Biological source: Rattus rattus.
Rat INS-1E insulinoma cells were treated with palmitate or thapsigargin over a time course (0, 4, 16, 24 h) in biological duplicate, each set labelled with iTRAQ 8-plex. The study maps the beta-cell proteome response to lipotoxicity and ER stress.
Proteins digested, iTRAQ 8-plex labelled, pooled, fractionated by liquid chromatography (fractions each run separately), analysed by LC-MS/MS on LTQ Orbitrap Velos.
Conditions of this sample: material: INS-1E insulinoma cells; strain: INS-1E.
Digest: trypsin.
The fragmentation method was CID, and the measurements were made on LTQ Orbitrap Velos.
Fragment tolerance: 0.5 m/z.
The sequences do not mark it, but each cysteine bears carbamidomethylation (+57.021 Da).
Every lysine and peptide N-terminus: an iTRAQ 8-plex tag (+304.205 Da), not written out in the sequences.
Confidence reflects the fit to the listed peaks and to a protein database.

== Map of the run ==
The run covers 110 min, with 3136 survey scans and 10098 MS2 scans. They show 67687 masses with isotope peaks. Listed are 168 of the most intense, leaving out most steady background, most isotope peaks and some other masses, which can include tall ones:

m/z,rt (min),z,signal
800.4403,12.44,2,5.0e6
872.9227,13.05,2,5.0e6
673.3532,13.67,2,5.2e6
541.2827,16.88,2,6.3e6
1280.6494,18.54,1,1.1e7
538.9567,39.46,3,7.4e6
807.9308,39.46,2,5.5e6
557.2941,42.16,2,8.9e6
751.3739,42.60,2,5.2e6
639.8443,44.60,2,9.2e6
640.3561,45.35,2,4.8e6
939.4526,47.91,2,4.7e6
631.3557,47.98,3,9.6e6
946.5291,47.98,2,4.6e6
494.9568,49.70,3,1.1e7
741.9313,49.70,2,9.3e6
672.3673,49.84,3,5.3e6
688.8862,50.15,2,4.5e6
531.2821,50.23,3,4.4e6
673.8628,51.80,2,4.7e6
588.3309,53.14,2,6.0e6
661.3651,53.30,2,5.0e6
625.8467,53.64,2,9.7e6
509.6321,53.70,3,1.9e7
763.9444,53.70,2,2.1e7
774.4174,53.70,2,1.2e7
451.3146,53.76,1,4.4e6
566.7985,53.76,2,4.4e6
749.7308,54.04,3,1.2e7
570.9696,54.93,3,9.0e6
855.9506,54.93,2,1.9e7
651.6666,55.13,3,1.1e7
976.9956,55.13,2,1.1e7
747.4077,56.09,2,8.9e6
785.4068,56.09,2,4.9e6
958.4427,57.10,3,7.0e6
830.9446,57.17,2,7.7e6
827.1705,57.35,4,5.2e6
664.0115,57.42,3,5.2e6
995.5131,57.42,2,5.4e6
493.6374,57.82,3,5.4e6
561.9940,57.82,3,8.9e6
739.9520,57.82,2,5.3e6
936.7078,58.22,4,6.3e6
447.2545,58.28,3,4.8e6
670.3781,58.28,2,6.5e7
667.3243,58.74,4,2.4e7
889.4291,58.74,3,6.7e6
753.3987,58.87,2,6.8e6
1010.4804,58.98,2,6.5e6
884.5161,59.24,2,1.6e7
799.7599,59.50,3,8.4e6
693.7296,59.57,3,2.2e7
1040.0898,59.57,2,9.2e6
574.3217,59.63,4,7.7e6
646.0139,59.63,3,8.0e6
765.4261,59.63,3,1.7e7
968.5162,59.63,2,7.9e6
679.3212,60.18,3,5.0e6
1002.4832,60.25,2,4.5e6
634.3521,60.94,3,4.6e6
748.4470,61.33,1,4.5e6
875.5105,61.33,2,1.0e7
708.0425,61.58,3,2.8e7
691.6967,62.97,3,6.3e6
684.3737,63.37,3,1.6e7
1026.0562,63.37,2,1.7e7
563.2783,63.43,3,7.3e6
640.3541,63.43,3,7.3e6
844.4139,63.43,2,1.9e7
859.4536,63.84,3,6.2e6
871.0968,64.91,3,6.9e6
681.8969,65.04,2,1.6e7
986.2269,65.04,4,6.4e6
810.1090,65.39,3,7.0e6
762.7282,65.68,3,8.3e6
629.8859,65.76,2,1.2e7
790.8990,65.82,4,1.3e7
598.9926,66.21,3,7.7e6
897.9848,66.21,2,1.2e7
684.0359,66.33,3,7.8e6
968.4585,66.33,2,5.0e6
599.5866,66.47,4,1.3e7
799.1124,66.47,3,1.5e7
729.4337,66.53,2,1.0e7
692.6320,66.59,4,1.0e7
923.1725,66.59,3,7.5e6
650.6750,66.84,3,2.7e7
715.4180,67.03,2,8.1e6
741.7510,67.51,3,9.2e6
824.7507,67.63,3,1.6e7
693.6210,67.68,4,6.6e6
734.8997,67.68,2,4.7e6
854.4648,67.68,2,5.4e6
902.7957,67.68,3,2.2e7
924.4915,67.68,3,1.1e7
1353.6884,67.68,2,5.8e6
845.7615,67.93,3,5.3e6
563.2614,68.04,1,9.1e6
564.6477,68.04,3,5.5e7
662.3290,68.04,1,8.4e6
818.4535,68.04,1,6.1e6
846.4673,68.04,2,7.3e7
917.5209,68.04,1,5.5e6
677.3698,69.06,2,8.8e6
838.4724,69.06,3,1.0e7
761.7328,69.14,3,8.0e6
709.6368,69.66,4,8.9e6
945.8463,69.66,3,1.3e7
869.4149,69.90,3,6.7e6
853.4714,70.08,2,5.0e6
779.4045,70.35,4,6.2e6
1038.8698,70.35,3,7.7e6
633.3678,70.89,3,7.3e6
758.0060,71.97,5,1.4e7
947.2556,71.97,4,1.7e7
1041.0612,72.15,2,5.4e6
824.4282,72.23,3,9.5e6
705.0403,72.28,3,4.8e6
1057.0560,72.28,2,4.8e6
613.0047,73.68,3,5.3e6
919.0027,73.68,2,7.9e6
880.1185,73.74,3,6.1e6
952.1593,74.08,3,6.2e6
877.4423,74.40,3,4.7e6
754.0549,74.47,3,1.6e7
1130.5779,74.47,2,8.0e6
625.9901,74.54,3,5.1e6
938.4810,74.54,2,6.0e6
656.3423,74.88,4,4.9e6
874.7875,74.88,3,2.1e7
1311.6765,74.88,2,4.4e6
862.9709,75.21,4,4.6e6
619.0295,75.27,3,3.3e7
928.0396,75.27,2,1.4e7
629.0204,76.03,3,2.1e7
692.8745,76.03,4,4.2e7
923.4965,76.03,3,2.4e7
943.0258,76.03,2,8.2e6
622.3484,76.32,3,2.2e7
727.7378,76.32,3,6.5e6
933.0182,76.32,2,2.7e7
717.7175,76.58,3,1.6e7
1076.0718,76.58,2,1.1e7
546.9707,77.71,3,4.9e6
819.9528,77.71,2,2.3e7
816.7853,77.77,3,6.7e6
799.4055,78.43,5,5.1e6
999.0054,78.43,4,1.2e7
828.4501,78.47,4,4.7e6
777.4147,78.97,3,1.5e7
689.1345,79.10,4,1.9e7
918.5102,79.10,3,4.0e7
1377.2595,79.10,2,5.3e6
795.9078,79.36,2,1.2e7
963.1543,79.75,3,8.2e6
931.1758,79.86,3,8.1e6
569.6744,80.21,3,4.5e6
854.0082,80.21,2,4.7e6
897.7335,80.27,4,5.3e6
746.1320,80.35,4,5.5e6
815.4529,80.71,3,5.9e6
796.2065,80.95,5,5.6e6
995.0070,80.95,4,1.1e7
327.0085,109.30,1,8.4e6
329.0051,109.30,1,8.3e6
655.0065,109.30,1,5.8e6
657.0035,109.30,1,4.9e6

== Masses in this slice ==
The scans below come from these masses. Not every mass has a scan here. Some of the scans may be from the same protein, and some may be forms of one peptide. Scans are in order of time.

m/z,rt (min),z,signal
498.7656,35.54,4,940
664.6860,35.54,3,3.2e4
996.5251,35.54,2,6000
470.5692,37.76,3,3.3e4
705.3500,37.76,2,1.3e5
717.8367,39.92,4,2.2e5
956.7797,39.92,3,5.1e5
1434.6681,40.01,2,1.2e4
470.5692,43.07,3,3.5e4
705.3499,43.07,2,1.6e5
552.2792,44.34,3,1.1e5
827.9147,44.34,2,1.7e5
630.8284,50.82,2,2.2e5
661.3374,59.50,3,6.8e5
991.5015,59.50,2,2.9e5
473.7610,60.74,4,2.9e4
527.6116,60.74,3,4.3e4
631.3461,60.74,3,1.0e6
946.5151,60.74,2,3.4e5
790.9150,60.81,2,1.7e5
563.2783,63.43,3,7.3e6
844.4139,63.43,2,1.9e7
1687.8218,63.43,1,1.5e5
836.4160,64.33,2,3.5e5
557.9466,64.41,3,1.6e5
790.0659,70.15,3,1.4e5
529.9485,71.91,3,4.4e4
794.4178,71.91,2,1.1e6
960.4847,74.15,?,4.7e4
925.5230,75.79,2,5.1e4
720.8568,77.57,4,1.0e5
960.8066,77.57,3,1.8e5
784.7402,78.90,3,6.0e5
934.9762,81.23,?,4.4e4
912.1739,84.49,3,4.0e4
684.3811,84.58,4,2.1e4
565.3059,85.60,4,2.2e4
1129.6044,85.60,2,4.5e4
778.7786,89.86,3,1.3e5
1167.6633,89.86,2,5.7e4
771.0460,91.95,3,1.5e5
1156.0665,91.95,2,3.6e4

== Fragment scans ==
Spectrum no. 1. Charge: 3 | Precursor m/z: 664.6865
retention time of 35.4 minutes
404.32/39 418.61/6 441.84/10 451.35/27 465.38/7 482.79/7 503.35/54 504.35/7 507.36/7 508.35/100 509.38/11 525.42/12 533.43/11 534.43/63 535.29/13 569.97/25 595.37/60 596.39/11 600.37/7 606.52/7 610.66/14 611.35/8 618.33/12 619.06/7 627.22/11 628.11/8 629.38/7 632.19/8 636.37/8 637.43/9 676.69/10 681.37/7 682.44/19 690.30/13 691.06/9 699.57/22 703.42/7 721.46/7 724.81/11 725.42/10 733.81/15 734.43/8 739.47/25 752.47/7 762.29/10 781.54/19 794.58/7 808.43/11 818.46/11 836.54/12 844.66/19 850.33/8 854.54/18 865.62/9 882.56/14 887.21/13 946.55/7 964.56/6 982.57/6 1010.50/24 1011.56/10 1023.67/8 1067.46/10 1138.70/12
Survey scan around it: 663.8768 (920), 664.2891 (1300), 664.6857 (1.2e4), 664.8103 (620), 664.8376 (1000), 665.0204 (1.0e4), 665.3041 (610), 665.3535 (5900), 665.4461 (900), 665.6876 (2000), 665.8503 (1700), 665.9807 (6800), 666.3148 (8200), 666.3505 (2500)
Best match: VVYDTQGADGSSGK [0.99]
Annotation:
| m/z | ion |
|---|---|
| 508.35 | y2 |
| 534.43 | b7++ |
| 595.37 | y3 |
| 503.35 | b2 |
| 404.32 | b1 |
| 451.35 | y1 |
| 739.47 | y5 |
| 569.97 | b8++ |
| 1010.50 | b6 |
| 699.57 | b11++ |
| 781.54 | b4 |
| 682.44 | y4 |
| 854.54 | y6 or a5 |
| 882.56 | b5 |
| 1138.70 | b8 |
| 525.42 | b7-H2O++ |
| 618.33 | b9-H2O++ |
| 509.38 | y2 isotope |
| 596.39 | y3 isotope |
| 1011.56 | b6 isotope |
| 721.46 | y5-H2O |
| 482.79 | y8-H2O++ |
| 606.52 | y10++ |
| 504.35 | b2 isotope |
| 982.57 | y8 |
| 964.56 | y8-H2O |

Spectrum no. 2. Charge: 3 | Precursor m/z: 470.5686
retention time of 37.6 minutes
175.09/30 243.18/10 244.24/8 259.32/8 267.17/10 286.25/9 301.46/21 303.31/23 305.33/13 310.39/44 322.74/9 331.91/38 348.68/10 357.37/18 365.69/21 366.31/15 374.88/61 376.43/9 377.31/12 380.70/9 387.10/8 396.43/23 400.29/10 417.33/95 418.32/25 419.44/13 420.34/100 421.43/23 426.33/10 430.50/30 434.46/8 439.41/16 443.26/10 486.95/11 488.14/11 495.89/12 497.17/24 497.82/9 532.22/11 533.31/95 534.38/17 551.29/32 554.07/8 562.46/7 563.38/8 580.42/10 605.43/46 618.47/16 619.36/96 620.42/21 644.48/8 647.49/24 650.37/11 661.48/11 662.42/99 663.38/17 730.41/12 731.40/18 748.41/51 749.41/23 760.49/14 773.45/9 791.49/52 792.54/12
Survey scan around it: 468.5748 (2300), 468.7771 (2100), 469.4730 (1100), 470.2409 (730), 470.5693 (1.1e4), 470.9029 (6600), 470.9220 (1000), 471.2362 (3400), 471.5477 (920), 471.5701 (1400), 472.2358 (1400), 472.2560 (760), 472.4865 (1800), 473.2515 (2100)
Best match: DLEEW(ox)NQR [0.90]
Annotation:
| m/z | ion |
|---|---|
| 420.34 | b1 |
| 662.42 | b3 |
| 619.36 | y4 |
| 533.31 | b2 |
| 417.33 | y3 |
| 374.88 | y5++ |
| 791.49 | b4 |
| 748.41 | y5 |
| 310.39 | y4++ |
| 175.09 | y1 |
| 418.32 | y3 isotope |
| 749.41 | y5 isotope |
| 396.43 | b4++ |
| 421.43 | b1 isotope |
| 303.31 | y2 |
| 620.42 | y4 isotope |
| 663.38 | b3 isotope |
| 534.38 | b2 isotope |
| 618.47 | b7++ |
| 439.41 | y6++ |
| 792.54 | b4 isotope |
| 495.89 | y7++ |
| 400.29 | y3-NH3 |
| 773.45 | b4-H2O |
| 286.25 | y2-NH3 |
| 644.48 | b3-H2O |

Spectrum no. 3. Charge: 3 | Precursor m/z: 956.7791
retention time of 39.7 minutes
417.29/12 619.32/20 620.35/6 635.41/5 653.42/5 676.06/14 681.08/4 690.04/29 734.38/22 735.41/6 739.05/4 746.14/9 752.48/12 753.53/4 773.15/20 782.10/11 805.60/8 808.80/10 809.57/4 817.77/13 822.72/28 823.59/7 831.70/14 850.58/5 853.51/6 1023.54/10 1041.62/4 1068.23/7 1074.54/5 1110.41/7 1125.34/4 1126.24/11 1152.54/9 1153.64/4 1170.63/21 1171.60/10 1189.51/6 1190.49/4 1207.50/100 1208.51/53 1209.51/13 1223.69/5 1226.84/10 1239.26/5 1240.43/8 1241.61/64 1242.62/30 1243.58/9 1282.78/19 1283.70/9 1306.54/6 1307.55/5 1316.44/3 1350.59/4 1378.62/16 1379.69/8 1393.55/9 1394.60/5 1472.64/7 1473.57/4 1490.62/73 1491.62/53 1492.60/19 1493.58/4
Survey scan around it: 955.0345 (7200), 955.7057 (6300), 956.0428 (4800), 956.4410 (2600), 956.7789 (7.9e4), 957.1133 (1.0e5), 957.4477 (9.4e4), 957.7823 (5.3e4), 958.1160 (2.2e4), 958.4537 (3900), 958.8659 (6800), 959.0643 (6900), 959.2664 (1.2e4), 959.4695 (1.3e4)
Best match: SSSSVTTSEAHPSVPSSSDDSDLER [0.99]
Annotation:
| m/z | ion |
|---|---|
| 1207.50 | y11 |
| 1490.62 | y14 |
| 1241.61 | b10 |
| 1491.62 | y14 isotope |
| 1208.51 | y11 isotope |
| 1242.62 | b10 isotope |
| 690.04 | b11++ |
| 822.72 | b14-H2O++ |
| 734.38 | y6 |
| 1170.63 | b9 |
| 619.32 | y5 |
| 773.15 | b13-H2O++ |
| 1378.62 | b11 |
| 831.70 | b14++ |
| 752.48 | b5 |
| 417.29 | y3 |
| 782.10 | b13++ |
| 1171.60 | b9 isotope |
| 1023.54 | y9 or b8-H2O |
| 1226.84 | b22++ |
| 1393.55 | y13 |
| 746.14 | y14++ |
| 1379.69 | b11 isotope |
| 1068.23 | b19++ |
| 1110.41 | y10 |
| 1472.64 | y14-H2O |
| 1189.51 | y11-H2O |
| 1306.54 | y12 |
| 620.35 | y5 isotope |
| 735.41 | y6 isotope |
| 853.51 | b6 |
| 653.42 | b4 |
| 1239.26 | y24++ |
| 1307.55 | y12 isotope |
| 1394.60 | y13 isotope |
| 635.41 | b4-H2O |
| 1223.69 | b10-H2O |
| 1473.57 | y14-H2O isotope |
| 1041.62 | b8 |
| 753.53 | b5 isotope |

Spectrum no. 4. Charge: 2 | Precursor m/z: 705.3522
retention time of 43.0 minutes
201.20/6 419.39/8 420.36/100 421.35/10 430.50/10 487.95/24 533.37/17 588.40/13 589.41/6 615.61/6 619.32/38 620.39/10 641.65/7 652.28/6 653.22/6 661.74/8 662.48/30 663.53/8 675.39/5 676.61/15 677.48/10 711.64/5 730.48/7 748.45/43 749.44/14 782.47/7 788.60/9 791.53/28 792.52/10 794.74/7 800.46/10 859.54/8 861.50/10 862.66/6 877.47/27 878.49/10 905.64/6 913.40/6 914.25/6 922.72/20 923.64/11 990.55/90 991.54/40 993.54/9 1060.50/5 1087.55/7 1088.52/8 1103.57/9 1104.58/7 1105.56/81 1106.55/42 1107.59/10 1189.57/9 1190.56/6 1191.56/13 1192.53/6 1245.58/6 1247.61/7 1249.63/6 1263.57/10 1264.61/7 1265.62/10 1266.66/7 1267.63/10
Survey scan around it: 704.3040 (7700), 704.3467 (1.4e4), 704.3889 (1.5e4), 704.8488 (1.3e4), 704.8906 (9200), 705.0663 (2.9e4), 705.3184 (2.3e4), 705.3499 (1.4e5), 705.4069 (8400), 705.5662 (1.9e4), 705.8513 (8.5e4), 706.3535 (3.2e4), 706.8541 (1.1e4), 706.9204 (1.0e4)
The same neutral mass as scan 2, at another charge, but 5 min later. Shared peaks include that scan's b1, b2, b3, b4, y4 and y5.
Best match: DLEEW(ox)NQR [0.90]
Annotation:
| m/z | ion |
|---|---|
| 420.36 | b1 |
| 990.55 | y7 |
| 748.45 | y5 |
| 991.54 | y7 isotope |
| 619.32 | y4 |
| 662.48 | b3 |
| 791.53 | b4 |
| 877.47 | y6 |
| 533.37 | b2 |
| 749.44 | y5 isotope |
| 620.39 | y4 isotope |
| 421.35 | b1 isotope |
| 878.49 | y6 isotope |
| 430.50 | y6-H2O++ |
| 792.52 | b4 isotope |
| 993.54 | b5 |
| 663.53 | b3 isotope |
| 859.54 | y6-H2O |
| 730.48 | y5-H2O |

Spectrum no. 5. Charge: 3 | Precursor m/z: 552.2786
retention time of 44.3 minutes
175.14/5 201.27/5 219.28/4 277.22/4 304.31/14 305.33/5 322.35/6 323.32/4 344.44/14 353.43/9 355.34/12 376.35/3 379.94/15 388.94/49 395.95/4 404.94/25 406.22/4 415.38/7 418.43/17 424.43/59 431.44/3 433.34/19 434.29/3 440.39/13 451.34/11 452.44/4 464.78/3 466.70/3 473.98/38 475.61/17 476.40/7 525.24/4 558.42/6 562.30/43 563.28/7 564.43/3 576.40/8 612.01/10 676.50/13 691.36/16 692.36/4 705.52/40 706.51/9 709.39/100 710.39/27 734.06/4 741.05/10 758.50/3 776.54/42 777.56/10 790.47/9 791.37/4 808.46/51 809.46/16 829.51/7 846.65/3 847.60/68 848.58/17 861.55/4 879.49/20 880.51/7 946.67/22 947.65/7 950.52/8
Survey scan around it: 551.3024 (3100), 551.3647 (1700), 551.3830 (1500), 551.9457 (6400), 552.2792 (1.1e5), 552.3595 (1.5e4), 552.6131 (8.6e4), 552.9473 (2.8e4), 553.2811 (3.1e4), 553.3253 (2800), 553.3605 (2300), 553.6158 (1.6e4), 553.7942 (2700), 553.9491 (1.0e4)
Best match: LGTEAAVM(ox)EEER [0.99]
Annotation:
| m/z | ion |
|---|---|
| 709.39 | y5 |
| 847.60 | b6 |
| 424.43 | b6++ |
| 808.46 | y6 |
| 388.94 | b5++ |
| 562.30 | y4 |
| 776.54 | b5 |
| 705.52 | b4 |
| 473.98 | b7++ |
| 710.39 | y5 isotope |
| 404.94 | y6++ |
| 946.67 | b7 |
| 879.49 | y7 |
| 433.34 | y3 |
| 848.58 | b6 isotope |
| 418.43 | b1 |
| 691.36 | y5-H2O |
| 809.46 | y6 isotope |
| 304.31 | y2 |
| 440.39 | y7++ |
| 676.50 | b10++ |
| 355.34 | y5++ |
| 777.56 | b5 isotope |
| 741.05 | b11++ |
| 612.01 | b9++ |
| 790.47 | y6-H2O |
| 706.51 | b4 isotope |
| 353.43 | b4++ |
| 576.40 | b3 |
| 950.52 | y8 |
| 880.51 | y7 isotope |
| 563.28 | y4 isotope |
| 947.65 | b7 isotope |
| 558.42 | b3-H2O |
| 175.14 | y1 |
| 791.37 | y6-H2O isotope |
| 758.50 | b5-H2O |
| 434.29 | y3 isotope |

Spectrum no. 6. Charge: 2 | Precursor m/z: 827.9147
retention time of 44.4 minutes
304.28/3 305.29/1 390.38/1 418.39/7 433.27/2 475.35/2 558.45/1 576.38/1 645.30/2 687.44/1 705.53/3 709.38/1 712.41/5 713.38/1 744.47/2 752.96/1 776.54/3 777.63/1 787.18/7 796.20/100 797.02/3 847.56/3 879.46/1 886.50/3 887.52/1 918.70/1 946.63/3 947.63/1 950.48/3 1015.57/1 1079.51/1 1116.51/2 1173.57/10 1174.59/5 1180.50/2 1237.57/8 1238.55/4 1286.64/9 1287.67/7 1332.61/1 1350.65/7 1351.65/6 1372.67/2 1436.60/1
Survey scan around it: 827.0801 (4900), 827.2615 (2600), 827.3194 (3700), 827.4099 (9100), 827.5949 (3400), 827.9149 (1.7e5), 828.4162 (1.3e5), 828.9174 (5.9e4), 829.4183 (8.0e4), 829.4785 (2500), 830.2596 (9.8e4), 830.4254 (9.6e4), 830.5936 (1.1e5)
Same neutral mass as scan 5, in a different charge state and at about the same time. The peaks in common include scan 5's b4, b5, b6, b7, y2, y3, y5 and y8.
Best match: LGTEAAVM(ox)EEER [0.99]
Annotation:
| m/z | ion |
|---|---|
| 1237.57 | y11 |
| 418.39 | b1 |
| 1238.55 | y11 isotope |
| 304.28 | y2 |
| 946.63 | b7 |
| 705.53 | b4 |
| 847.56 | b6 |
| 776.54 | b5 |
| 950.48 | y8 |
| 475.35 | b2 |
| 433.27 | y3 |
| 709.38 | y5 |
| 390.38 | a1 |
| 947.63 | b7 isotope |
| 687.44 | b4-H2O |
| 777.63 | b5 isotope |
| 558.45 | b3-H2O |

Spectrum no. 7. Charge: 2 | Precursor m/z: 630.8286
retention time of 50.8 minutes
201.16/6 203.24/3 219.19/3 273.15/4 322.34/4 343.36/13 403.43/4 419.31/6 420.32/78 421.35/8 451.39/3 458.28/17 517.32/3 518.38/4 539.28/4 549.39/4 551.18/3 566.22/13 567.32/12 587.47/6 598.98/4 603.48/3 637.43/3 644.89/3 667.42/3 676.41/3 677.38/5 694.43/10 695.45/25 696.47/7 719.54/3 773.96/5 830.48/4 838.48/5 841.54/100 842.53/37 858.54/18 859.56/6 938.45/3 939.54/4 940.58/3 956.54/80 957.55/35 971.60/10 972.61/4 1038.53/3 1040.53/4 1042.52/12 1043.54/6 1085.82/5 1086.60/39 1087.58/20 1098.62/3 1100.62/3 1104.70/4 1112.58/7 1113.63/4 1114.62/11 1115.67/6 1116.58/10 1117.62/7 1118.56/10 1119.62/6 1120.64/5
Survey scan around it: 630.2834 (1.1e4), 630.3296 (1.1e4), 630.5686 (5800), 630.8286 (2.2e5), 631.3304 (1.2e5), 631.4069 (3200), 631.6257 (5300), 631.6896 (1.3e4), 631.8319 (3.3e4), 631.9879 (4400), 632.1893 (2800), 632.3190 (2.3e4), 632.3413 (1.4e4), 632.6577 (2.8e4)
Best match: DFQYIDR [0.99]
Annotation:
| m/z | ion |
|---|---|
| 841.54 | y6 |
| 420.32 | b1 |
| 1086.60 | b6 |
| 842.53 | y6 isotope |
| 695.45 | b3 |
| 1087.58 | b6 isotope |
| 858.54 | b4 |
| 566.22 | y4 |
| 971.60 | b5 |
| 694.43 | y5 |
| 421.35 | b1 isotope |
| 696.47 | b3 isotope |
| 859.56 | b4 isotope |
| 830.48 | a4 |
| 972.61 | b5 isotope |
| 273.15 | y2-NH3 |
| 403.43 | y3 |
| 676.41 | y5-H2O |
| 667.42 | a3 |

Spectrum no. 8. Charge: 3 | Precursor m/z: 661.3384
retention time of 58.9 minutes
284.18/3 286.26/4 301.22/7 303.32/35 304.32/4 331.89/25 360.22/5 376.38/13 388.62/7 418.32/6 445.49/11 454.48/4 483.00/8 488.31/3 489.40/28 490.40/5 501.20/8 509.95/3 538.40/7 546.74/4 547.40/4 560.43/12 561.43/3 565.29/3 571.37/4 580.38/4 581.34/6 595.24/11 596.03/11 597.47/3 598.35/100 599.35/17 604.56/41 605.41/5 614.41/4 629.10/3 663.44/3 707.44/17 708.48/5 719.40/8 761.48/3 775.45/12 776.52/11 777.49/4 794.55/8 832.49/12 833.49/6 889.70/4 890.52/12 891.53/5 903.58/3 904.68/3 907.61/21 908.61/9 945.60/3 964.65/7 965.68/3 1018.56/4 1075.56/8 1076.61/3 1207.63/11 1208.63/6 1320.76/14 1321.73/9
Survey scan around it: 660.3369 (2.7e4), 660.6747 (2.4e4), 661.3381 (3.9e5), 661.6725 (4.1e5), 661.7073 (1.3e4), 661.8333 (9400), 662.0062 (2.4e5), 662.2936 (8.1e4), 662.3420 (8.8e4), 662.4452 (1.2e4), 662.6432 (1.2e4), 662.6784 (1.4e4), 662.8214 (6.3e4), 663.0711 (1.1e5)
Best match: AIAM(ox)SLGQDIPM(ox)DQR [0.99]
Annotation:
| m/z | ion |
|---|---|
| 604.56 | b9++ |
| 303.32 | y2 |
| 489.40 | b2 |
| 331.89 | y5++ |
| 907.61 | b6 |
| 707.44 | b4 |
| 1320.76 | b10 |
| 376.38 | b1 |
| 560.43 | b3 |
| 890.52 | y7 |
| 775.45 | y6 |
| 1207.63 | b9 |
| 595.24 | y10++ or b9-H2O++ |
| 1321.73 | b10 isotope |
| 908.61 | b6 isotope |
| 794.55 | b5 |
| 1075.56 | y9 |
| 483.00 | b7++ |
| 964.65 | b7 |
| 1208.63 | b9 isotope |
| 418.32 | y3 |
| 708.48 | b4 isotope |
| 490.40 | b2 isotope |
| 891.53 | y7 isotope |
| 1018.56 | y8 |
| 286.26 | y2-NH3 |
| 1076.61 | y9 isotope |
| 509.95 | y8++ |
| 561.43 | b3 isotope |
| 965.68 | b7 isotope |
| 565.29 | y4 |

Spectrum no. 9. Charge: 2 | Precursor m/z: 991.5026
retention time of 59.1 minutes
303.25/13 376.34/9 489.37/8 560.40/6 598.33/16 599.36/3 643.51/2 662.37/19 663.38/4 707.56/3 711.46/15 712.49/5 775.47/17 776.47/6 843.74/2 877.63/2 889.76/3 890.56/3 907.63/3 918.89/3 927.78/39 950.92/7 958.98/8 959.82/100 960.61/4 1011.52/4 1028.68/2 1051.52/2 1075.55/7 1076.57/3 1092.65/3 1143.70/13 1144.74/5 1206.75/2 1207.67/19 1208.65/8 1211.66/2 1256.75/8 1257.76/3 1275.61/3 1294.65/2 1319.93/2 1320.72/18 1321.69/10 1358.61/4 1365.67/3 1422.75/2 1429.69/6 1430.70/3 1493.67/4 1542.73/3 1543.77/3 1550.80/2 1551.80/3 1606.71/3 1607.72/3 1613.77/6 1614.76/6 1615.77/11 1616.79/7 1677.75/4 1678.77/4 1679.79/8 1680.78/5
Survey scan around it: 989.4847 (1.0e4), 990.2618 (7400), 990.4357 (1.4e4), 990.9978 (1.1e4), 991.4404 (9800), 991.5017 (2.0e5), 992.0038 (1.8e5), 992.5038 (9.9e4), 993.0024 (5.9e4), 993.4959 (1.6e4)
Same neutral mass as scan 8, at another charge and at about the same time. Recurring here: that scan's b2, b3, b4, b6, b9, b10, y2 and y6.
Best match: AIAM(ox)SLGQDIPM(ox)DQR [0.99]
Annotation:
| m/z | ion |
|---|---|
| 1207.67 | b9 |
| 662.37 | y5 |
| 1320.72 | b10 |
| 775.47 | y6 |
| 303.25 | y2 |
| 1321.69 | b10 isotope |
| 376.34 | b1 |
| 1208.65 | b9 isotope |
| 489.37 | b2 |
| 1679.79 | b13 |
| 560.40 | b3 |
| 1680.78 | b13 isotope |
| 663.38 | y5 isotope |
| 1493.67 | y13 |
| 907.63 | b6 |
| 1275.61 | y11 |
| 1606.71 | y14 |
| 1607.72 | y14 isotope |
| 707.56 | b4 |
| 1092.65 | b8 |
| 1422.75 | y12 |

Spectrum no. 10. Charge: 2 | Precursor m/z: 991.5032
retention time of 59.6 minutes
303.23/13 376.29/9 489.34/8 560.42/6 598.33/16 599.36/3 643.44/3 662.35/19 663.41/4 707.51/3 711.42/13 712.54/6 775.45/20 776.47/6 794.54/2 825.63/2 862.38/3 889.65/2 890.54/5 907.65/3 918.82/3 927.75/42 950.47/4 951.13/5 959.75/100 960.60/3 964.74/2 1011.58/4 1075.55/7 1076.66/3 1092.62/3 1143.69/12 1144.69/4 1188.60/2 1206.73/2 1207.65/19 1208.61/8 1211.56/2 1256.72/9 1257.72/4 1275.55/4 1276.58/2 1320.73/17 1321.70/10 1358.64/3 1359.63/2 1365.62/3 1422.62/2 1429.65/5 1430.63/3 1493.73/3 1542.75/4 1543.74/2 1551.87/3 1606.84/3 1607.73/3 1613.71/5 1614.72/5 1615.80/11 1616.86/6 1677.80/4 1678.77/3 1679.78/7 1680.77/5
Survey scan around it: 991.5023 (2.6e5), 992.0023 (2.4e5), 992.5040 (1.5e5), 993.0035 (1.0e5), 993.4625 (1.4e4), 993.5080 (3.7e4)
The same precursor as scan 9. The peaks in common include scan 9's b13, y2, y5, y6, y11, y12, y13 and y14.
Best match: AIAM(ox)SLGQDIPM(ox)DQR [0.99]
Annotation:
| m/z | ion |
|---|---|
| 775.45 | y6 |
| 662.35 | y5 |
| 1207.65 | b9 |
| 1320.73 | b10 |
| 303.23 | y2 |
| 1321.70 | b10 isotope |
| 376.29 | b1 |
| 1208.61 | b9 isotope |
| 489.34 | b2 |
| 1679.78 | b13 |
| 560.42 | b3 |
| 1680.77 | b13 isotope |
| 663.41 | y5 isotope |
| 1275.55 | y11 |
| 1493.73 | y13 |
| 1606.84 | y14 |
| 907.65 | b6 |
| 1607.73 | y14 isotope |
| 1092.62 | b8 |
| 707.51 | b4 |
| 889.65 | b6-H2O |
| 964.74 | b7 |
| 1188.60 | y10 |
| 1422.62 | y12 |
| 794.54 | b5 |
| 1276.58 | y11 isotope |

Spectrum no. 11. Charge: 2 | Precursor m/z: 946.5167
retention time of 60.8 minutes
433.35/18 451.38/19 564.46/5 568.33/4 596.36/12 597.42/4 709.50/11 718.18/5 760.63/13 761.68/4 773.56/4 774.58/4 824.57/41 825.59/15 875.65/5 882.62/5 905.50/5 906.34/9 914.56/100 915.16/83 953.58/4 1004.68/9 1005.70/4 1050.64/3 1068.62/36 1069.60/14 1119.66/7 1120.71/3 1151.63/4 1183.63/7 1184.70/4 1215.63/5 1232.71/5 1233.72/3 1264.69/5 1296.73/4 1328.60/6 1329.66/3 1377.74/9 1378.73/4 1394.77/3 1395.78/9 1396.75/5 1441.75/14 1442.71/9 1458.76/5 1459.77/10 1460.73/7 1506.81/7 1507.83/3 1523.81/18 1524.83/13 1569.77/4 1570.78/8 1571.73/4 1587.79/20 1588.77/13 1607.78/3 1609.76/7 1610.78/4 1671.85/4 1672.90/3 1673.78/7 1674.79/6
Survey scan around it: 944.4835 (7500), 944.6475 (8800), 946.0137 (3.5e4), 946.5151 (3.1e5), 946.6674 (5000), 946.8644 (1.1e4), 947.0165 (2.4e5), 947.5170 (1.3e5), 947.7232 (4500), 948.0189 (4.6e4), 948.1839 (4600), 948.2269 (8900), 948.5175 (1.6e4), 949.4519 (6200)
Best match: QYLDEDM(ox)LLK [0.99]
Annotation:
| m/z | ion |
|---|---|
| 824.57 | y4 |
| 1068.62 | y6 |
| 451.38 | y1 |
| 433.35 | b1 |
| 825.59 | y4 isotope |
| 1069.60 | y6 isotope |
| 1441.75 | b9 |
| 596.36 | b2 |
| 709.50 | b3 |
| 1459.77 | y9 |
| 1442.71 | b9 isotope |
| 1183.63 | y7 |
| 1460.73 | y9 isotope |
| 1328.60 | b8 |
| 564.46 | y2 |
| 1215.63 | b7 |
| 568.33 | a2 |
| 1296.73 | y8 |
| 953.58 | b5 |
| 1184.70 | y7 isotope |
| 597.42 | b2 isotope |
| 1329.66 | b8 isotope |

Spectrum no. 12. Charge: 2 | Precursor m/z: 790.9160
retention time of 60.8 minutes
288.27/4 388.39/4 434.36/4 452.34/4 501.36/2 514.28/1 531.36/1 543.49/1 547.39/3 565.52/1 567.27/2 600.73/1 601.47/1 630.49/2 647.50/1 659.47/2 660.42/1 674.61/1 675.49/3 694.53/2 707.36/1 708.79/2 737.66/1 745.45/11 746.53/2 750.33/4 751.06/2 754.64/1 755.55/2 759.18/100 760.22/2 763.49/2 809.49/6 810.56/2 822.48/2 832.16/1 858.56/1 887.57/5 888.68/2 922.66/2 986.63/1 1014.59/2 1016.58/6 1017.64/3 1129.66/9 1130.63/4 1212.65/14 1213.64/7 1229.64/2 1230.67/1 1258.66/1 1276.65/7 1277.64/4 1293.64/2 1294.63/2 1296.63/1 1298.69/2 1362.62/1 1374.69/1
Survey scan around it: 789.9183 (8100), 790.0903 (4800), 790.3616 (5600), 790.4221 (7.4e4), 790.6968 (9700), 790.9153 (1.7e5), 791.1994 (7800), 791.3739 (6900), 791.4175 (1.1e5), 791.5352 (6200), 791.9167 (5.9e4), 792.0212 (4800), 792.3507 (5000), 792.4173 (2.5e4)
Best match: M(ox)IEDLQNELR [0.99]
Annotation:
| m/z | ion |
|---|---|
| 1129.66 | y9 |
| 1276.65 | b8-NH3 |
| 809.49 | b4 |
| 1016.58 | y8 |
| 887.57 | y7 |
| 1130.63 | y9 isotope |
| 1277.64 | b8-NH3 isotope |
| 452.34 | b1 |
| 288.27 | y2 |
| 547.39 | b2-H2O |
| 1017.64 | y8 isotope |
| 1293.64 | b8 |
| 755.55 | y6-NH3 |
| 810.56 | b4 isotope |
| 888.68 | y7 isotope |
| 1294.63 | b8 isotope |
| 531.36 | y4 |

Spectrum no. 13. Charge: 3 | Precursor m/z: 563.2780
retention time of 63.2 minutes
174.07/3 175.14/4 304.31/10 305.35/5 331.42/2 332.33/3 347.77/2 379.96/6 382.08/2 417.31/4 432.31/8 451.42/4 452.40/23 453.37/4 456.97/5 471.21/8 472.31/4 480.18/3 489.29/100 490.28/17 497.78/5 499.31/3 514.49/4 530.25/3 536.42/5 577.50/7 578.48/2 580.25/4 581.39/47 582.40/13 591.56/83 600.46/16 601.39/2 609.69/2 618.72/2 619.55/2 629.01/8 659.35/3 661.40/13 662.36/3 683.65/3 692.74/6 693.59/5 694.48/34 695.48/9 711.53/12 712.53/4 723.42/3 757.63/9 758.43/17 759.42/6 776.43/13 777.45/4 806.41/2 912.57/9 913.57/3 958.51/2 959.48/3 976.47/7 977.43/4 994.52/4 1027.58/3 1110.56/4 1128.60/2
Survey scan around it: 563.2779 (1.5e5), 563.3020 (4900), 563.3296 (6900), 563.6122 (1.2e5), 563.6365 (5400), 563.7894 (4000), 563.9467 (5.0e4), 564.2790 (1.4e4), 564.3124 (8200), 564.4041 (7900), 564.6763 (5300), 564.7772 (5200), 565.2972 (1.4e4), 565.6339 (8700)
Best match: FEIW(diox)DTAGQER [0.90]
Annotation:
| m/z | ion |
|---|---|
| 489.29 | y4 |
| 591.56 | b7-H2O++ |
| 581.39 | b2 |
| 694.48 | b3 |
| 452.40 | b1 |
| 490.28 | y4 isotope |
| 758.43 | y7-H2O |
| 600.46 | b7++ |
| 661.40 | y6 |
| 582.40 | b2 isotope |
| 776.43 | y7 |
| 304.31 | y2 |
| 912.57 | b4 |
| 695.48 | b3 isotope |
| 757.63 | b10++ |
| 629.01 | b8++ |
| 432.31 | y3 |
| 976.47 | y8-H2O |
| 497.78 | y8++ |
| 777.45 | y7 isotope |
| 514.49 | b5++ |
| 994.52 | y8 |
| 175.14 | y1 |
| 453.37 | b1 isotope |
| 913.57 | b4 isotope |
| 1027.58 | b5 |
| 662.36 | y6 isotope |
| 1128.60 | b6 |
| 331.42 | y6++ |

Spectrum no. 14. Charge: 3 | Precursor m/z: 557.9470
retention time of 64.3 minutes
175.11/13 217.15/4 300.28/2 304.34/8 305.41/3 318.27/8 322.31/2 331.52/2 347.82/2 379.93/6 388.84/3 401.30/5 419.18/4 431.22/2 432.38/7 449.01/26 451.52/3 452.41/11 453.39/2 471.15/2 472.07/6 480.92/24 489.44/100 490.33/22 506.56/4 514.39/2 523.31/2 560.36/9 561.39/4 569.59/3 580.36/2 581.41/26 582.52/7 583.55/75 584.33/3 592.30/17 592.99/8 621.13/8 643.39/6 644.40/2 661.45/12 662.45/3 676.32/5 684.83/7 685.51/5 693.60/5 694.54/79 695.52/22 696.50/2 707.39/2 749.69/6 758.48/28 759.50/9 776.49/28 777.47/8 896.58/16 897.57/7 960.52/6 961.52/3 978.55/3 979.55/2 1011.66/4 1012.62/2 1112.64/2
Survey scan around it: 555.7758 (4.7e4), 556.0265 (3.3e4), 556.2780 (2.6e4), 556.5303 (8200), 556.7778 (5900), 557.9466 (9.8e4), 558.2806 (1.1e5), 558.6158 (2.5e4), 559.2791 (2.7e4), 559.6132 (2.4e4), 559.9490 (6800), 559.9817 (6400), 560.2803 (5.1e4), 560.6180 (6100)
Compared with scan 13, the neutral mass is about 15.99 Da lighter. Recurring here: scan 13's b3, y1, y2, y3, y4, y6, y6++ and y7. Shifted by that mass, divided by the ion's charge: that scan's b4 to 896.58, b5 to 1011.66, b5++ to 506.56, b6 to 1112.64, b7++ to 592.30.
Best match: FEIW(ox)DTAGQER [0.90]
Annotation:
| m/z | ion |
|---|---|
| 489.44 | y4 |
| 694.54 | b3 |
| 583.55 | b7-H2O++ |
| 758.48 | y7-H2O |
| 776.49 | y7 |
| 581.41 | b2 |
| 449.01 | b4++ |
| 480.92 | y8-H2O++ |
| 490.33 | y4 isotope |
| 695.52 | b3 isotope |
| 592.30 | b7++ |
| 896.58 | b4 |
| 175.11 | y1 |
| 661.45 | y6 |
| 452.41 | b1 |
| 560.36 | y5 |
| 759.50 | y7-H2O isotope |
| 777.47 | y7 isotope |
| 621.13 | b8++ |
| 304.34 | y2 |
| 897.57 | b4 isotope |
| 432.38 | y3 |
| 582.52 | b2 isotope |
| 960.52 | y8-H2O |
| 749.69 | b10++ |
| 643.39 | y6-H2O |
| 506.56 | b5++ |
| 561.39 | y5 isotope |
| 1011.66 | b5 |
| 662.45 | y6 isotope |
| 978.55 | y8 |
| 388.84 | y7++ |
| 1112.64 | b6 |
| 331.52 | y6++ |
| 644.40 | y6-H2O isotope |
| 979.55 | y8 isotope |
| 1012.62 | b5 isotope |
| 453.39 | b1 isotope |

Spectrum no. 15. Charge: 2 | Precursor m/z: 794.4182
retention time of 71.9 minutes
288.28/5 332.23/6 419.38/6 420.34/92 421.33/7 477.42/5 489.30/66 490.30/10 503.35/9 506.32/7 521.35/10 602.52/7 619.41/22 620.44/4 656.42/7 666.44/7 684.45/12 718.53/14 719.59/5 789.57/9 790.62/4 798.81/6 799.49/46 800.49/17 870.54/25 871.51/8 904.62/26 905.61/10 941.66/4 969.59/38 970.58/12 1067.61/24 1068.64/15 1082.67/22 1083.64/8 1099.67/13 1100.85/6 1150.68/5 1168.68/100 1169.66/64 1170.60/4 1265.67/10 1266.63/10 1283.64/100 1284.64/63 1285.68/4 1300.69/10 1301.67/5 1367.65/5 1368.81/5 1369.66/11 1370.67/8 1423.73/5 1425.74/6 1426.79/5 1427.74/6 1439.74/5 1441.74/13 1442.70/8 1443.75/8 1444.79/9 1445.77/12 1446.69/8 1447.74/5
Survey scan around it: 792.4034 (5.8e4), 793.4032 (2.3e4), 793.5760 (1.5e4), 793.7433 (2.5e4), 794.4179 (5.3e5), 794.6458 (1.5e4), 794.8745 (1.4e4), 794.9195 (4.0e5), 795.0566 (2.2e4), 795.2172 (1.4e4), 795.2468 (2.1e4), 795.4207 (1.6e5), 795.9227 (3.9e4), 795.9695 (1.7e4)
Best match: DTYDAVLW(diox)LR [0.90]
Annotation:
| m/z | ion |
|---|---|
| 1168.68 | y9 |
| 420.34 | b1 |
| 489.30 | y3-NH3 |
| 1169.66 | y9 isotope |
| 799.49 | b4 |
| 969.59 | b6 |
| 904.62 | y7 |
| 870.54 | b5 |
| 1067.61 | y8 |
| 1082.67 | b7 |
| 619.41 | y4 |
| 800.49 | b4 isotope |
| 1068.64 | y8 isotope |
| 718.53 | y5 |
| 970.58 | b6 isotope |
| 684.45 | b3 |
| 521.35 | b2 |
| 1300.69 | b8 |
| 490.30 | y3-NH3 isotope |
| 905.61 | y7 isotope |
| 503.35 | b2-H2O |
| 789.57 | y6 |
| 1083.64 | b7 isotope |
| 871.51 | b5 isotope |
| 506.32 | y3 |
| 421.33 | b1 isotope |
| 602.52 | y4-NH3 |
| 656.42 | a3 |
| 666.44 | b3-H2O |
| 288.28 | y2 |
| 719.59 | y5 isotope |
| 1150.68 | y9-H2O |
| 1301.67 | b8 isotope |
| 620.44 | y4 isotope |
| 941.66 | a6 |
| 790.62 | y6 isotope |

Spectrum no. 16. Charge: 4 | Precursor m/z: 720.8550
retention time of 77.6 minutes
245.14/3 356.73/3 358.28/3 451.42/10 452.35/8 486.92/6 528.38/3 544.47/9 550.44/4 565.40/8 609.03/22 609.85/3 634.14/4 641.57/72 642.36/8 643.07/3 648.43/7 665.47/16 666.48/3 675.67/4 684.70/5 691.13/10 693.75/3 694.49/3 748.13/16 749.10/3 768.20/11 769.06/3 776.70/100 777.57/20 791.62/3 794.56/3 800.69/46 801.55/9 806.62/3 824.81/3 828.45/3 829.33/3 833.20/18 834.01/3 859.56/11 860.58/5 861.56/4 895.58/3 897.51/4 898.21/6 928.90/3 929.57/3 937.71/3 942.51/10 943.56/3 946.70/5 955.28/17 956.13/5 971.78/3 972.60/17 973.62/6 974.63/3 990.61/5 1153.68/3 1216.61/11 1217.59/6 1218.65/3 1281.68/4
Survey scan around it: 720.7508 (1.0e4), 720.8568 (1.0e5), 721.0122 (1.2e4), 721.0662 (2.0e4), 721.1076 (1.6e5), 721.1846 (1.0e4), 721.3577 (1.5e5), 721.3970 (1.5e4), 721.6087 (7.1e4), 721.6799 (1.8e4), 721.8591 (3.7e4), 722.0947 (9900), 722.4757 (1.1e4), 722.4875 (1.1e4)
Best match: M(ox)IM(ox)FLDELGNVPELPDTTEHSR [0.99]
Annotation:
| m/z | ion |
|---|---|
| 776.70 | y14++ |
| 641.57 | y11++ |
| 800.69 | b11++ |
| 609.03 | b7++ |
| 833.20 | y15++ |
| 955.28 | y17++ |
| 972.60 | b5 |
| 748.13 | y13++ |
| 665.47 | b8++ |
| 1216.61 | b7 |
| 859.56 | b4 |
| 691.13 | y12++ |
| 942.51 | y8 |
| 544.47 | b6++ |
| 565.40 | b2 |
| 1217.59 | b7 isotope |
| 973.62 | b5 isotope |
| 860.58 | b4 isotope |
| 897.51 | y16++ |
| 1281.68 | y11 |
| 943.56 | y8 isotope |
| 828.45 | y7-NH3 |

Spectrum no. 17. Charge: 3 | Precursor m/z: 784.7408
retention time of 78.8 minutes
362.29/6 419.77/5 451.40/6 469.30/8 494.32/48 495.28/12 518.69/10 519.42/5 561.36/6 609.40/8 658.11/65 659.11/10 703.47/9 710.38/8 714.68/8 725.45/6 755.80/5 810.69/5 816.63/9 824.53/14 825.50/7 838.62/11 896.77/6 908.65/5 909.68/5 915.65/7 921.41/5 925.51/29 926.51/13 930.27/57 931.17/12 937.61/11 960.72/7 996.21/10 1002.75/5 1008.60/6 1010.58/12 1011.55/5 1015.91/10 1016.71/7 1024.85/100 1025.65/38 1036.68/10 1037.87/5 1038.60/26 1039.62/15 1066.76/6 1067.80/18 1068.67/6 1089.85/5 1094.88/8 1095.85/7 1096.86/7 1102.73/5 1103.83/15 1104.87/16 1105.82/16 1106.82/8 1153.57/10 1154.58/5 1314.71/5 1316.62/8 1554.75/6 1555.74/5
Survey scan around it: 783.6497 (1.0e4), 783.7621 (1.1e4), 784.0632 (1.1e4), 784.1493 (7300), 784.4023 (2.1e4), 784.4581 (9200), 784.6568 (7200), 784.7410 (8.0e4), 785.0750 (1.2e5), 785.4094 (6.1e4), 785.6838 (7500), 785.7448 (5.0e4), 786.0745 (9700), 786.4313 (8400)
Best match: no confident match

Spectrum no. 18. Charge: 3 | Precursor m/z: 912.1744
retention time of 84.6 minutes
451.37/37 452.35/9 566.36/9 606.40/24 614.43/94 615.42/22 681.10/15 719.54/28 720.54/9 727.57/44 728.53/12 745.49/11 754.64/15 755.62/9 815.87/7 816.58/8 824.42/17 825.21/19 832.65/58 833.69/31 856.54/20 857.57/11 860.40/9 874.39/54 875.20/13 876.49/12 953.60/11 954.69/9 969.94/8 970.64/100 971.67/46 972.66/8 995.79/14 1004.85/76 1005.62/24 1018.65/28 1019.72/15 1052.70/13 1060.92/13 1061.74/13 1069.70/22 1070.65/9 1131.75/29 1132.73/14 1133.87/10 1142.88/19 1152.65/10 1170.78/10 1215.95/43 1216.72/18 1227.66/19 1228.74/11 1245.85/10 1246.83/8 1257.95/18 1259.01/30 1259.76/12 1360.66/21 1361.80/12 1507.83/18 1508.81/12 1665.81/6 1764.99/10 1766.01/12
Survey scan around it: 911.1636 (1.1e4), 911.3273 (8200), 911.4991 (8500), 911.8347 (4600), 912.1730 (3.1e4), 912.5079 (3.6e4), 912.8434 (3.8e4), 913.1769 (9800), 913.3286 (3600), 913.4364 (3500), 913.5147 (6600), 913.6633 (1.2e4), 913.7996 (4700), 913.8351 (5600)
Best match: TTVLLADINDFGTVNEIYK [0.99]
Annotation:
| m/z | ion |
|---|---|
| 970.64 | y5 |
| 614.43 | y2 |
| 1004.85 | b16++ |
| 832.65 | b5 |
| 971.67 | y5 isotope |
| 727.57 | y3 |
| 451.37 | y1 |
| 1131.75 | b8 |
| 719.54 | b4 |
| 1018.65 | b7 |
| 606.40 | b3 |
| 1069.70 | y6 |
| 615.42 | y2 isotope |
| 1360.66 | b10 |
| 856.54 | y4 |
| 1142.88 | b18++ |
| 1227.66 | y8 |
| 1507.83 | b11 |
| 754.64 | b11++ |
| 681.10 | b10++ |
| 1019.72 | b7 isotope |
| 995.79 | b16-H2O++ |
| 1132.73 | b8 isotope |
| 1766.01 | b14 isotope |
| 1361.80 | b10 isotope |
| 728.53 | y3 isotope |
| 1508.81 | b11 isotope |
| 1228.74 | y8 isotope |
| 857.57 | y4 isotope |
| 745.49 | y10++ or b11-H2O++ |
| 953.60 | y5-NH3 |
| 1764.99 | b14 |
| 1245.85 | b9 |
| 1152.65 | y7-H2O |
| 1170.78 | y7 |
| 1070.65 | y6 isotope |
| 452.35 | y1 isotope |
| 720.54 | b4 isotope |
| 1246.83 | b9 isotope |
| 1665.81 | b13 |

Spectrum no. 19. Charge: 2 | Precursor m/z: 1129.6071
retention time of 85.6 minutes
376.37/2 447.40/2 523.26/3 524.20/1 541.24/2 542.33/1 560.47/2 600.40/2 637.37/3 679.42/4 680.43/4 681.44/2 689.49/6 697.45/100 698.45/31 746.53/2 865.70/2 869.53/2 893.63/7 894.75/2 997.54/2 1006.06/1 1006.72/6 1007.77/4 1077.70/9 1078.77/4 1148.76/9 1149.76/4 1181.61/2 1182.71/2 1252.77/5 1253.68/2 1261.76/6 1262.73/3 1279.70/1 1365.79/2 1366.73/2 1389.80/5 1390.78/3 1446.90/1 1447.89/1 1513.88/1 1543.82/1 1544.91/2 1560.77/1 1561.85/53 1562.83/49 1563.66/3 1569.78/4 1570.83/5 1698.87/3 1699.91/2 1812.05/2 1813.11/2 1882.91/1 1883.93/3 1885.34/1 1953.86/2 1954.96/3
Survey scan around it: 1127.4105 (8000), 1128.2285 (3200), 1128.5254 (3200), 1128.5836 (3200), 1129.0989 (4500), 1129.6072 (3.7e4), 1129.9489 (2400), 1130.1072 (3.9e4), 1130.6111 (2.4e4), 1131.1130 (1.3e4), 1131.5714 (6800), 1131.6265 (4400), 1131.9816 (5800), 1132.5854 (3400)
Best match: AALEGFLAALQGDPPQAER [0.99]
Annotation:
| m/z | ion |
|---|---|
| 697.45 | y6 |
| 1561.85 | b13 |
| 1562.83 | b13 isotope |
| 698.45 | y6 isotope |
| 1148.76 | b9 |
| 1077.70 | b8 |
| 893.63 | b6 |
| 1261.76 | b10 |
| 1006.72 | b7 |
| 689.49 | b4 |
| 1389.80 | b11 |
| 1570.83 | y15 isotope |
| 1252.77 | y12 |
| 1569.78 | y15 |
| 679.42 | y6-H2O |
| 1078.77 | b8 isotope |
| 1149.76 | b9 isotope |
| 1007.77 | b7 isotope |
| 1262.73 | b10 isotope |
| 1883.93 | b16 |
| 1390.78 | b11 isotope |
| 1954.96 | b17 |
| 1698.87 | y16 |
| 865.70 | a6 |
| 376.37 | b1 |
| 1181.61 | y11 |
| 894.75 | b6 isotope |
| 447.40 | b2 |
| 1253.68 | y12 isotope |
| 1182.71 | y11 isotope |
| 746.53 | b5 |
| 869.53 | y8 |
| 560.47 | b3 |
| 600.40 | y5 |
| 1699.91 | y16 isotope |
| 1447.89 | b12 isotope |
| 1446.90 | b12 |

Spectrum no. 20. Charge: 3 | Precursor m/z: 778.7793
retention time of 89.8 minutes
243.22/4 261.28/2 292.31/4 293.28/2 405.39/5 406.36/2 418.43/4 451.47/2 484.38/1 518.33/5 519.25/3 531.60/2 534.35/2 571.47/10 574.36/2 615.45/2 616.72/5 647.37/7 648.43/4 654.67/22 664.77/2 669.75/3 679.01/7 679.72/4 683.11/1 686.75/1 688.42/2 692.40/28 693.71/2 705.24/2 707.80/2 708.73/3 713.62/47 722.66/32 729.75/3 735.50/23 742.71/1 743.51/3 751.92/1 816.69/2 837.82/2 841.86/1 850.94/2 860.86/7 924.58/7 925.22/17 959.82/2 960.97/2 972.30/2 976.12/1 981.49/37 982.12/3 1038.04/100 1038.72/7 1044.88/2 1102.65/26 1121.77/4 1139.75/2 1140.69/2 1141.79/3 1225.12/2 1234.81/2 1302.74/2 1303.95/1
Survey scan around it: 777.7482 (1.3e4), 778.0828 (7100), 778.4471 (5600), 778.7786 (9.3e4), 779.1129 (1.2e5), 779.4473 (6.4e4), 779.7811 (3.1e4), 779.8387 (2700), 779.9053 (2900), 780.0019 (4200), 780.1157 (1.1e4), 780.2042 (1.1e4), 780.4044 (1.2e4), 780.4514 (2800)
Best match: LLERPLDSQSIYQLIEI [0.99]
Annotation:
| m/z | ion |
|---|---|
| 1038.04 | b15++ |
| 713.62 | b10-H2O++ |
| 981.49 | b14++ |
| 722.66 | b10++ |
| 571.47 | b7++ |
| 924.58 | b13++ |
| 679.01 | b9++ |
| 243.22 | y2-H2O |
| 418.43 | b1 |
| 1141.79 | b7 |
| 261.28 | y2 |
| 615.45 | y5 |

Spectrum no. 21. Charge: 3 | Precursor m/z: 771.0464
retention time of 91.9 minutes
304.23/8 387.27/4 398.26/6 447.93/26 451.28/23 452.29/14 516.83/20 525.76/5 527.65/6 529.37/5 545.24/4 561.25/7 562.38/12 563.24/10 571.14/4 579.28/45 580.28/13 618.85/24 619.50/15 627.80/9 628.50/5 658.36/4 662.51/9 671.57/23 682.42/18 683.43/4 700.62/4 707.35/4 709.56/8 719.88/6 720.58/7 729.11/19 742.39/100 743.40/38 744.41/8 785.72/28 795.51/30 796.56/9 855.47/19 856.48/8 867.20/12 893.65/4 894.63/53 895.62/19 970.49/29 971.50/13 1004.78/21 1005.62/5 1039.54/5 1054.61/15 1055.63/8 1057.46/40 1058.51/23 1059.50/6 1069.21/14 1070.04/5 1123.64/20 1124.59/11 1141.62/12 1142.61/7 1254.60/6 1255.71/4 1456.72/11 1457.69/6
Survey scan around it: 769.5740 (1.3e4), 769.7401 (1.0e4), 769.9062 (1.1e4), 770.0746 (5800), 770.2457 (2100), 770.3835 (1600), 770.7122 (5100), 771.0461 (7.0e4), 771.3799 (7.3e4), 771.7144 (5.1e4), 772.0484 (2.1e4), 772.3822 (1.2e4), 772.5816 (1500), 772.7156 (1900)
Best match: FTELVCSLSDIYQM(ox)ER [0.99]
Annotation:
| m/z | ion |
|---|---|
| 742.39 | y5 |
| 894.63 | b5 |
| 579.28 | y4 |
| 1057.46 | y8 |
| 743.40 | y5 isotope |
| 795.51 | b4 |
| 970.49 | y7 |
| 785.72 | b11++ |
| 447.93 | b5++ |
| 618.85 | b8-H2O++ |
| 451.28 | y3 |
| 671.57 | b9++ |
| 1058.51 | y8 isotope |
| 1004.78 | b14++ |
| 1123.64 | b7-H2O |
| 895.62 | b5 isotope |
| 729.11 | b10++ |
| 855.47 | y6 |
| 682.42 | b3 |
| 1054.61 | b6 |
| 1069.21 | b15++ |
| 971.50 | y7 isotope |
| 580.28 | y4 isotope |
| 867.20 | b12++ |
| 1141.62 | b7 |
| 562.38 | y4-NH3 or b7-H2O++ |
| 1124.59 | b7-H2O isotope |
| 1456.72 | b10 |
| 796.56 | b4 isotope |
| 627.80 | b8++ |
| 662.51 | b9-H2O++ |
| 304.23 | y2 |
| 1055.63 | b6 isotope |
| 856.48 | y6 isotope |
| 709.56 | y11++ |
| 561.25 | y4-H2O |
| 1142.61 | b7 isotope |
| 719.88 | b10-H2O++ |
| 1457.69 | b10 isotope |
| 398.26 | b4++ |
| 1254.60 | b8 |
| 529.37 | y8++ |
| 1039.54 | y8-H2O |
| 683.43 | b3 isotope |
| 1255.71 | b8 isotope |

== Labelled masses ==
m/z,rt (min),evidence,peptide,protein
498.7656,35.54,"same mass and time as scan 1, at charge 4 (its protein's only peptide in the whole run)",VVYDTQGADGSSGK,Rab27b (rests on one peptide)
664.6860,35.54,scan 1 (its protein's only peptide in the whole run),VVYDTQGADGSSGK,Rab27b (rests on one peptide)
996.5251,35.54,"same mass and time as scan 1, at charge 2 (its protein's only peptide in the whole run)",VVYDTQGADGSSGK,Rab27b (rests on one peptide)
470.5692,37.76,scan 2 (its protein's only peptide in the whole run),DLEEW(ox)NQR,Cltb (rests on one peptide)
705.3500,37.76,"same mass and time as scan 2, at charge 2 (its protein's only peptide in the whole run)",DLEEW(ox)NQR,Cltb (rests on one peptide)
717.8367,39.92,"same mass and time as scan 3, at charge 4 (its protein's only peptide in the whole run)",SSSSVTTSEAHPSVPSSSDDSDLER,Vasp (rests on one peptide)
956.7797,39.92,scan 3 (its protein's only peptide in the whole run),SSSSVTTSEAHPSVPSSSDDSDLER,Vasp (rests on one peptide)
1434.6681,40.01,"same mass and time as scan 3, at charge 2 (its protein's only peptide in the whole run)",SSSSVTTSEAHPSVPSSSDDSDLER,Vasp (rests on one peptide)
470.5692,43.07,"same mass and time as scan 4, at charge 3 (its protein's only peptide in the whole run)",DLEEW(ox)NQR,Cltb (rests on one peptide)
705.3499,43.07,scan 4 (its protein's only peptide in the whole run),DLEEW(ox)NQR,Cltb (rests on one peptide)
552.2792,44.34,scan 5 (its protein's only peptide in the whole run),LGTEAAVM(ox)EEER,Jmjd8 (rests on one peptide)
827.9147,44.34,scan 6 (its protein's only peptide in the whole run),LGTEAAVM(ox)EEER,Jmjd8 (rests on one peptide)
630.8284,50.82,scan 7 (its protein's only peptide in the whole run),DFQYIDR,Epn2 (or a close relative) (rests on one peptide)
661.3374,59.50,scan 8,AIAM(ox)SLGQDIPM(ox)DQR,Huwe1
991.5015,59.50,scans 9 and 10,AIAM(ox)SLGQDIPM(ox)DQR,Huwe1
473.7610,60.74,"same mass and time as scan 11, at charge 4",QYLDEDM(ox)LLK,Scg2
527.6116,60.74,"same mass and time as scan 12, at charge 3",M(ox)IEDLQNELR,Smc5
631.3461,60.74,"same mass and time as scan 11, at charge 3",QYLDEDM(ox)LLK,Scg2
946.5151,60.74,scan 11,QYLDEDM(ox)LLK,Scg2
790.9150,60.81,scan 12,M(ox)IEDLQNELR,Smc5
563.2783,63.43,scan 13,FEIW(diox)DTAGQER,Rab5c
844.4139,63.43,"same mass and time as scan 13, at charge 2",FEIW(diox)DTAGQER,Rab5c
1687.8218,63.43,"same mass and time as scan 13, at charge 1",FEIW(diox)DTAGQER,Rab5c
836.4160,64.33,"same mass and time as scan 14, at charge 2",FEIW(ox)DTAGQER,Rab5c
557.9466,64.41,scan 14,FEIW(ox)DTAGQER,Rab5c
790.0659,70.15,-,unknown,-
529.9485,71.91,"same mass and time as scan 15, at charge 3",DTYDAVLW(diox)LR,Smc5
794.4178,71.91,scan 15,DTYDAVLW(diox)LR,Smc5
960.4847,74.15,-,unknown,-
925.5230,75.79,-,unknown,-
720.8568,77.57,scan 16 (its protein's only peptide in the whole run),M(ox)IM(ox)FLDELGNVPELPDTTEHSR,Rasa1 (rests on one peptide)
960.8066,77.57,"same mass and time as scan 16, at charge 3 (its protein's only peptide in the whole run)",M(ox)IM(ox)FLDELGNVPELPDTTEHSR,Rasa1 (rests on one peptide)
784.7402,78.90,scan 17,unknown,-
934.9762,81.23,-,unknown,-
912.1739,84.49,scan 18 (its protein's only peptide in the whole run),TTVLLADINDFGTVNEIYK,Rida (rests on one peptide)
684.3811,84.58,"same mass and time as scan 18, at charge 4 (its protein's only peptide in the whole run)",TTVLLADINDFGTVNEIYK,Rida (rests on one peptide)
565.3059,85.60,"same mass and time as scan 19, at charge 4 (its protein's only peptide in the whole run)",AALEGFLAALQGDPPQAER,Aplp1 (rests on one peptide)
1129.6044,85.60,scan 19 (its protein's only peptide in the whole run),AALEGFLAALQGDPPQAER,Aplp1 (rests on one peptide)
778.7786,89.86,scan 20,LLERPLDSQSIYQLIEI,Scg2
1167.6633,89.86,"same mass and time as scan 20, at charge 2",LLERPLDSQSIYQLIEI,Scg2
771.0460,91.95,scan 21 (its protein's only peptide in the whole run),FTELVCSLSDIYQM(ox)ER,Ptk2b (rests on one peptide)
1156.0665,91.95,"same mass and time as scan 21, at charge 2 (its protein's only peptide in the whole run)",FTELVCSLSDIYQM(ox)ER,Ptk2b (rests on one peptide)

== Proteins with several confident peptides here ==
- Scans 11 and 20: 2 peptides of Secretogranin-2 (Scg2, P10362, Rattus norvegicus). These scans cover residues 340-356 and 585-594 of its 619 residues.
- Scans 12 and 15: 2 peptides of Structural maintenance of chromosomes protein 5 (Smc5, A0ABK0LTW9, Rattus norvegicus). These scans cover residues 379-388 and 462-471 of its 1102 residues.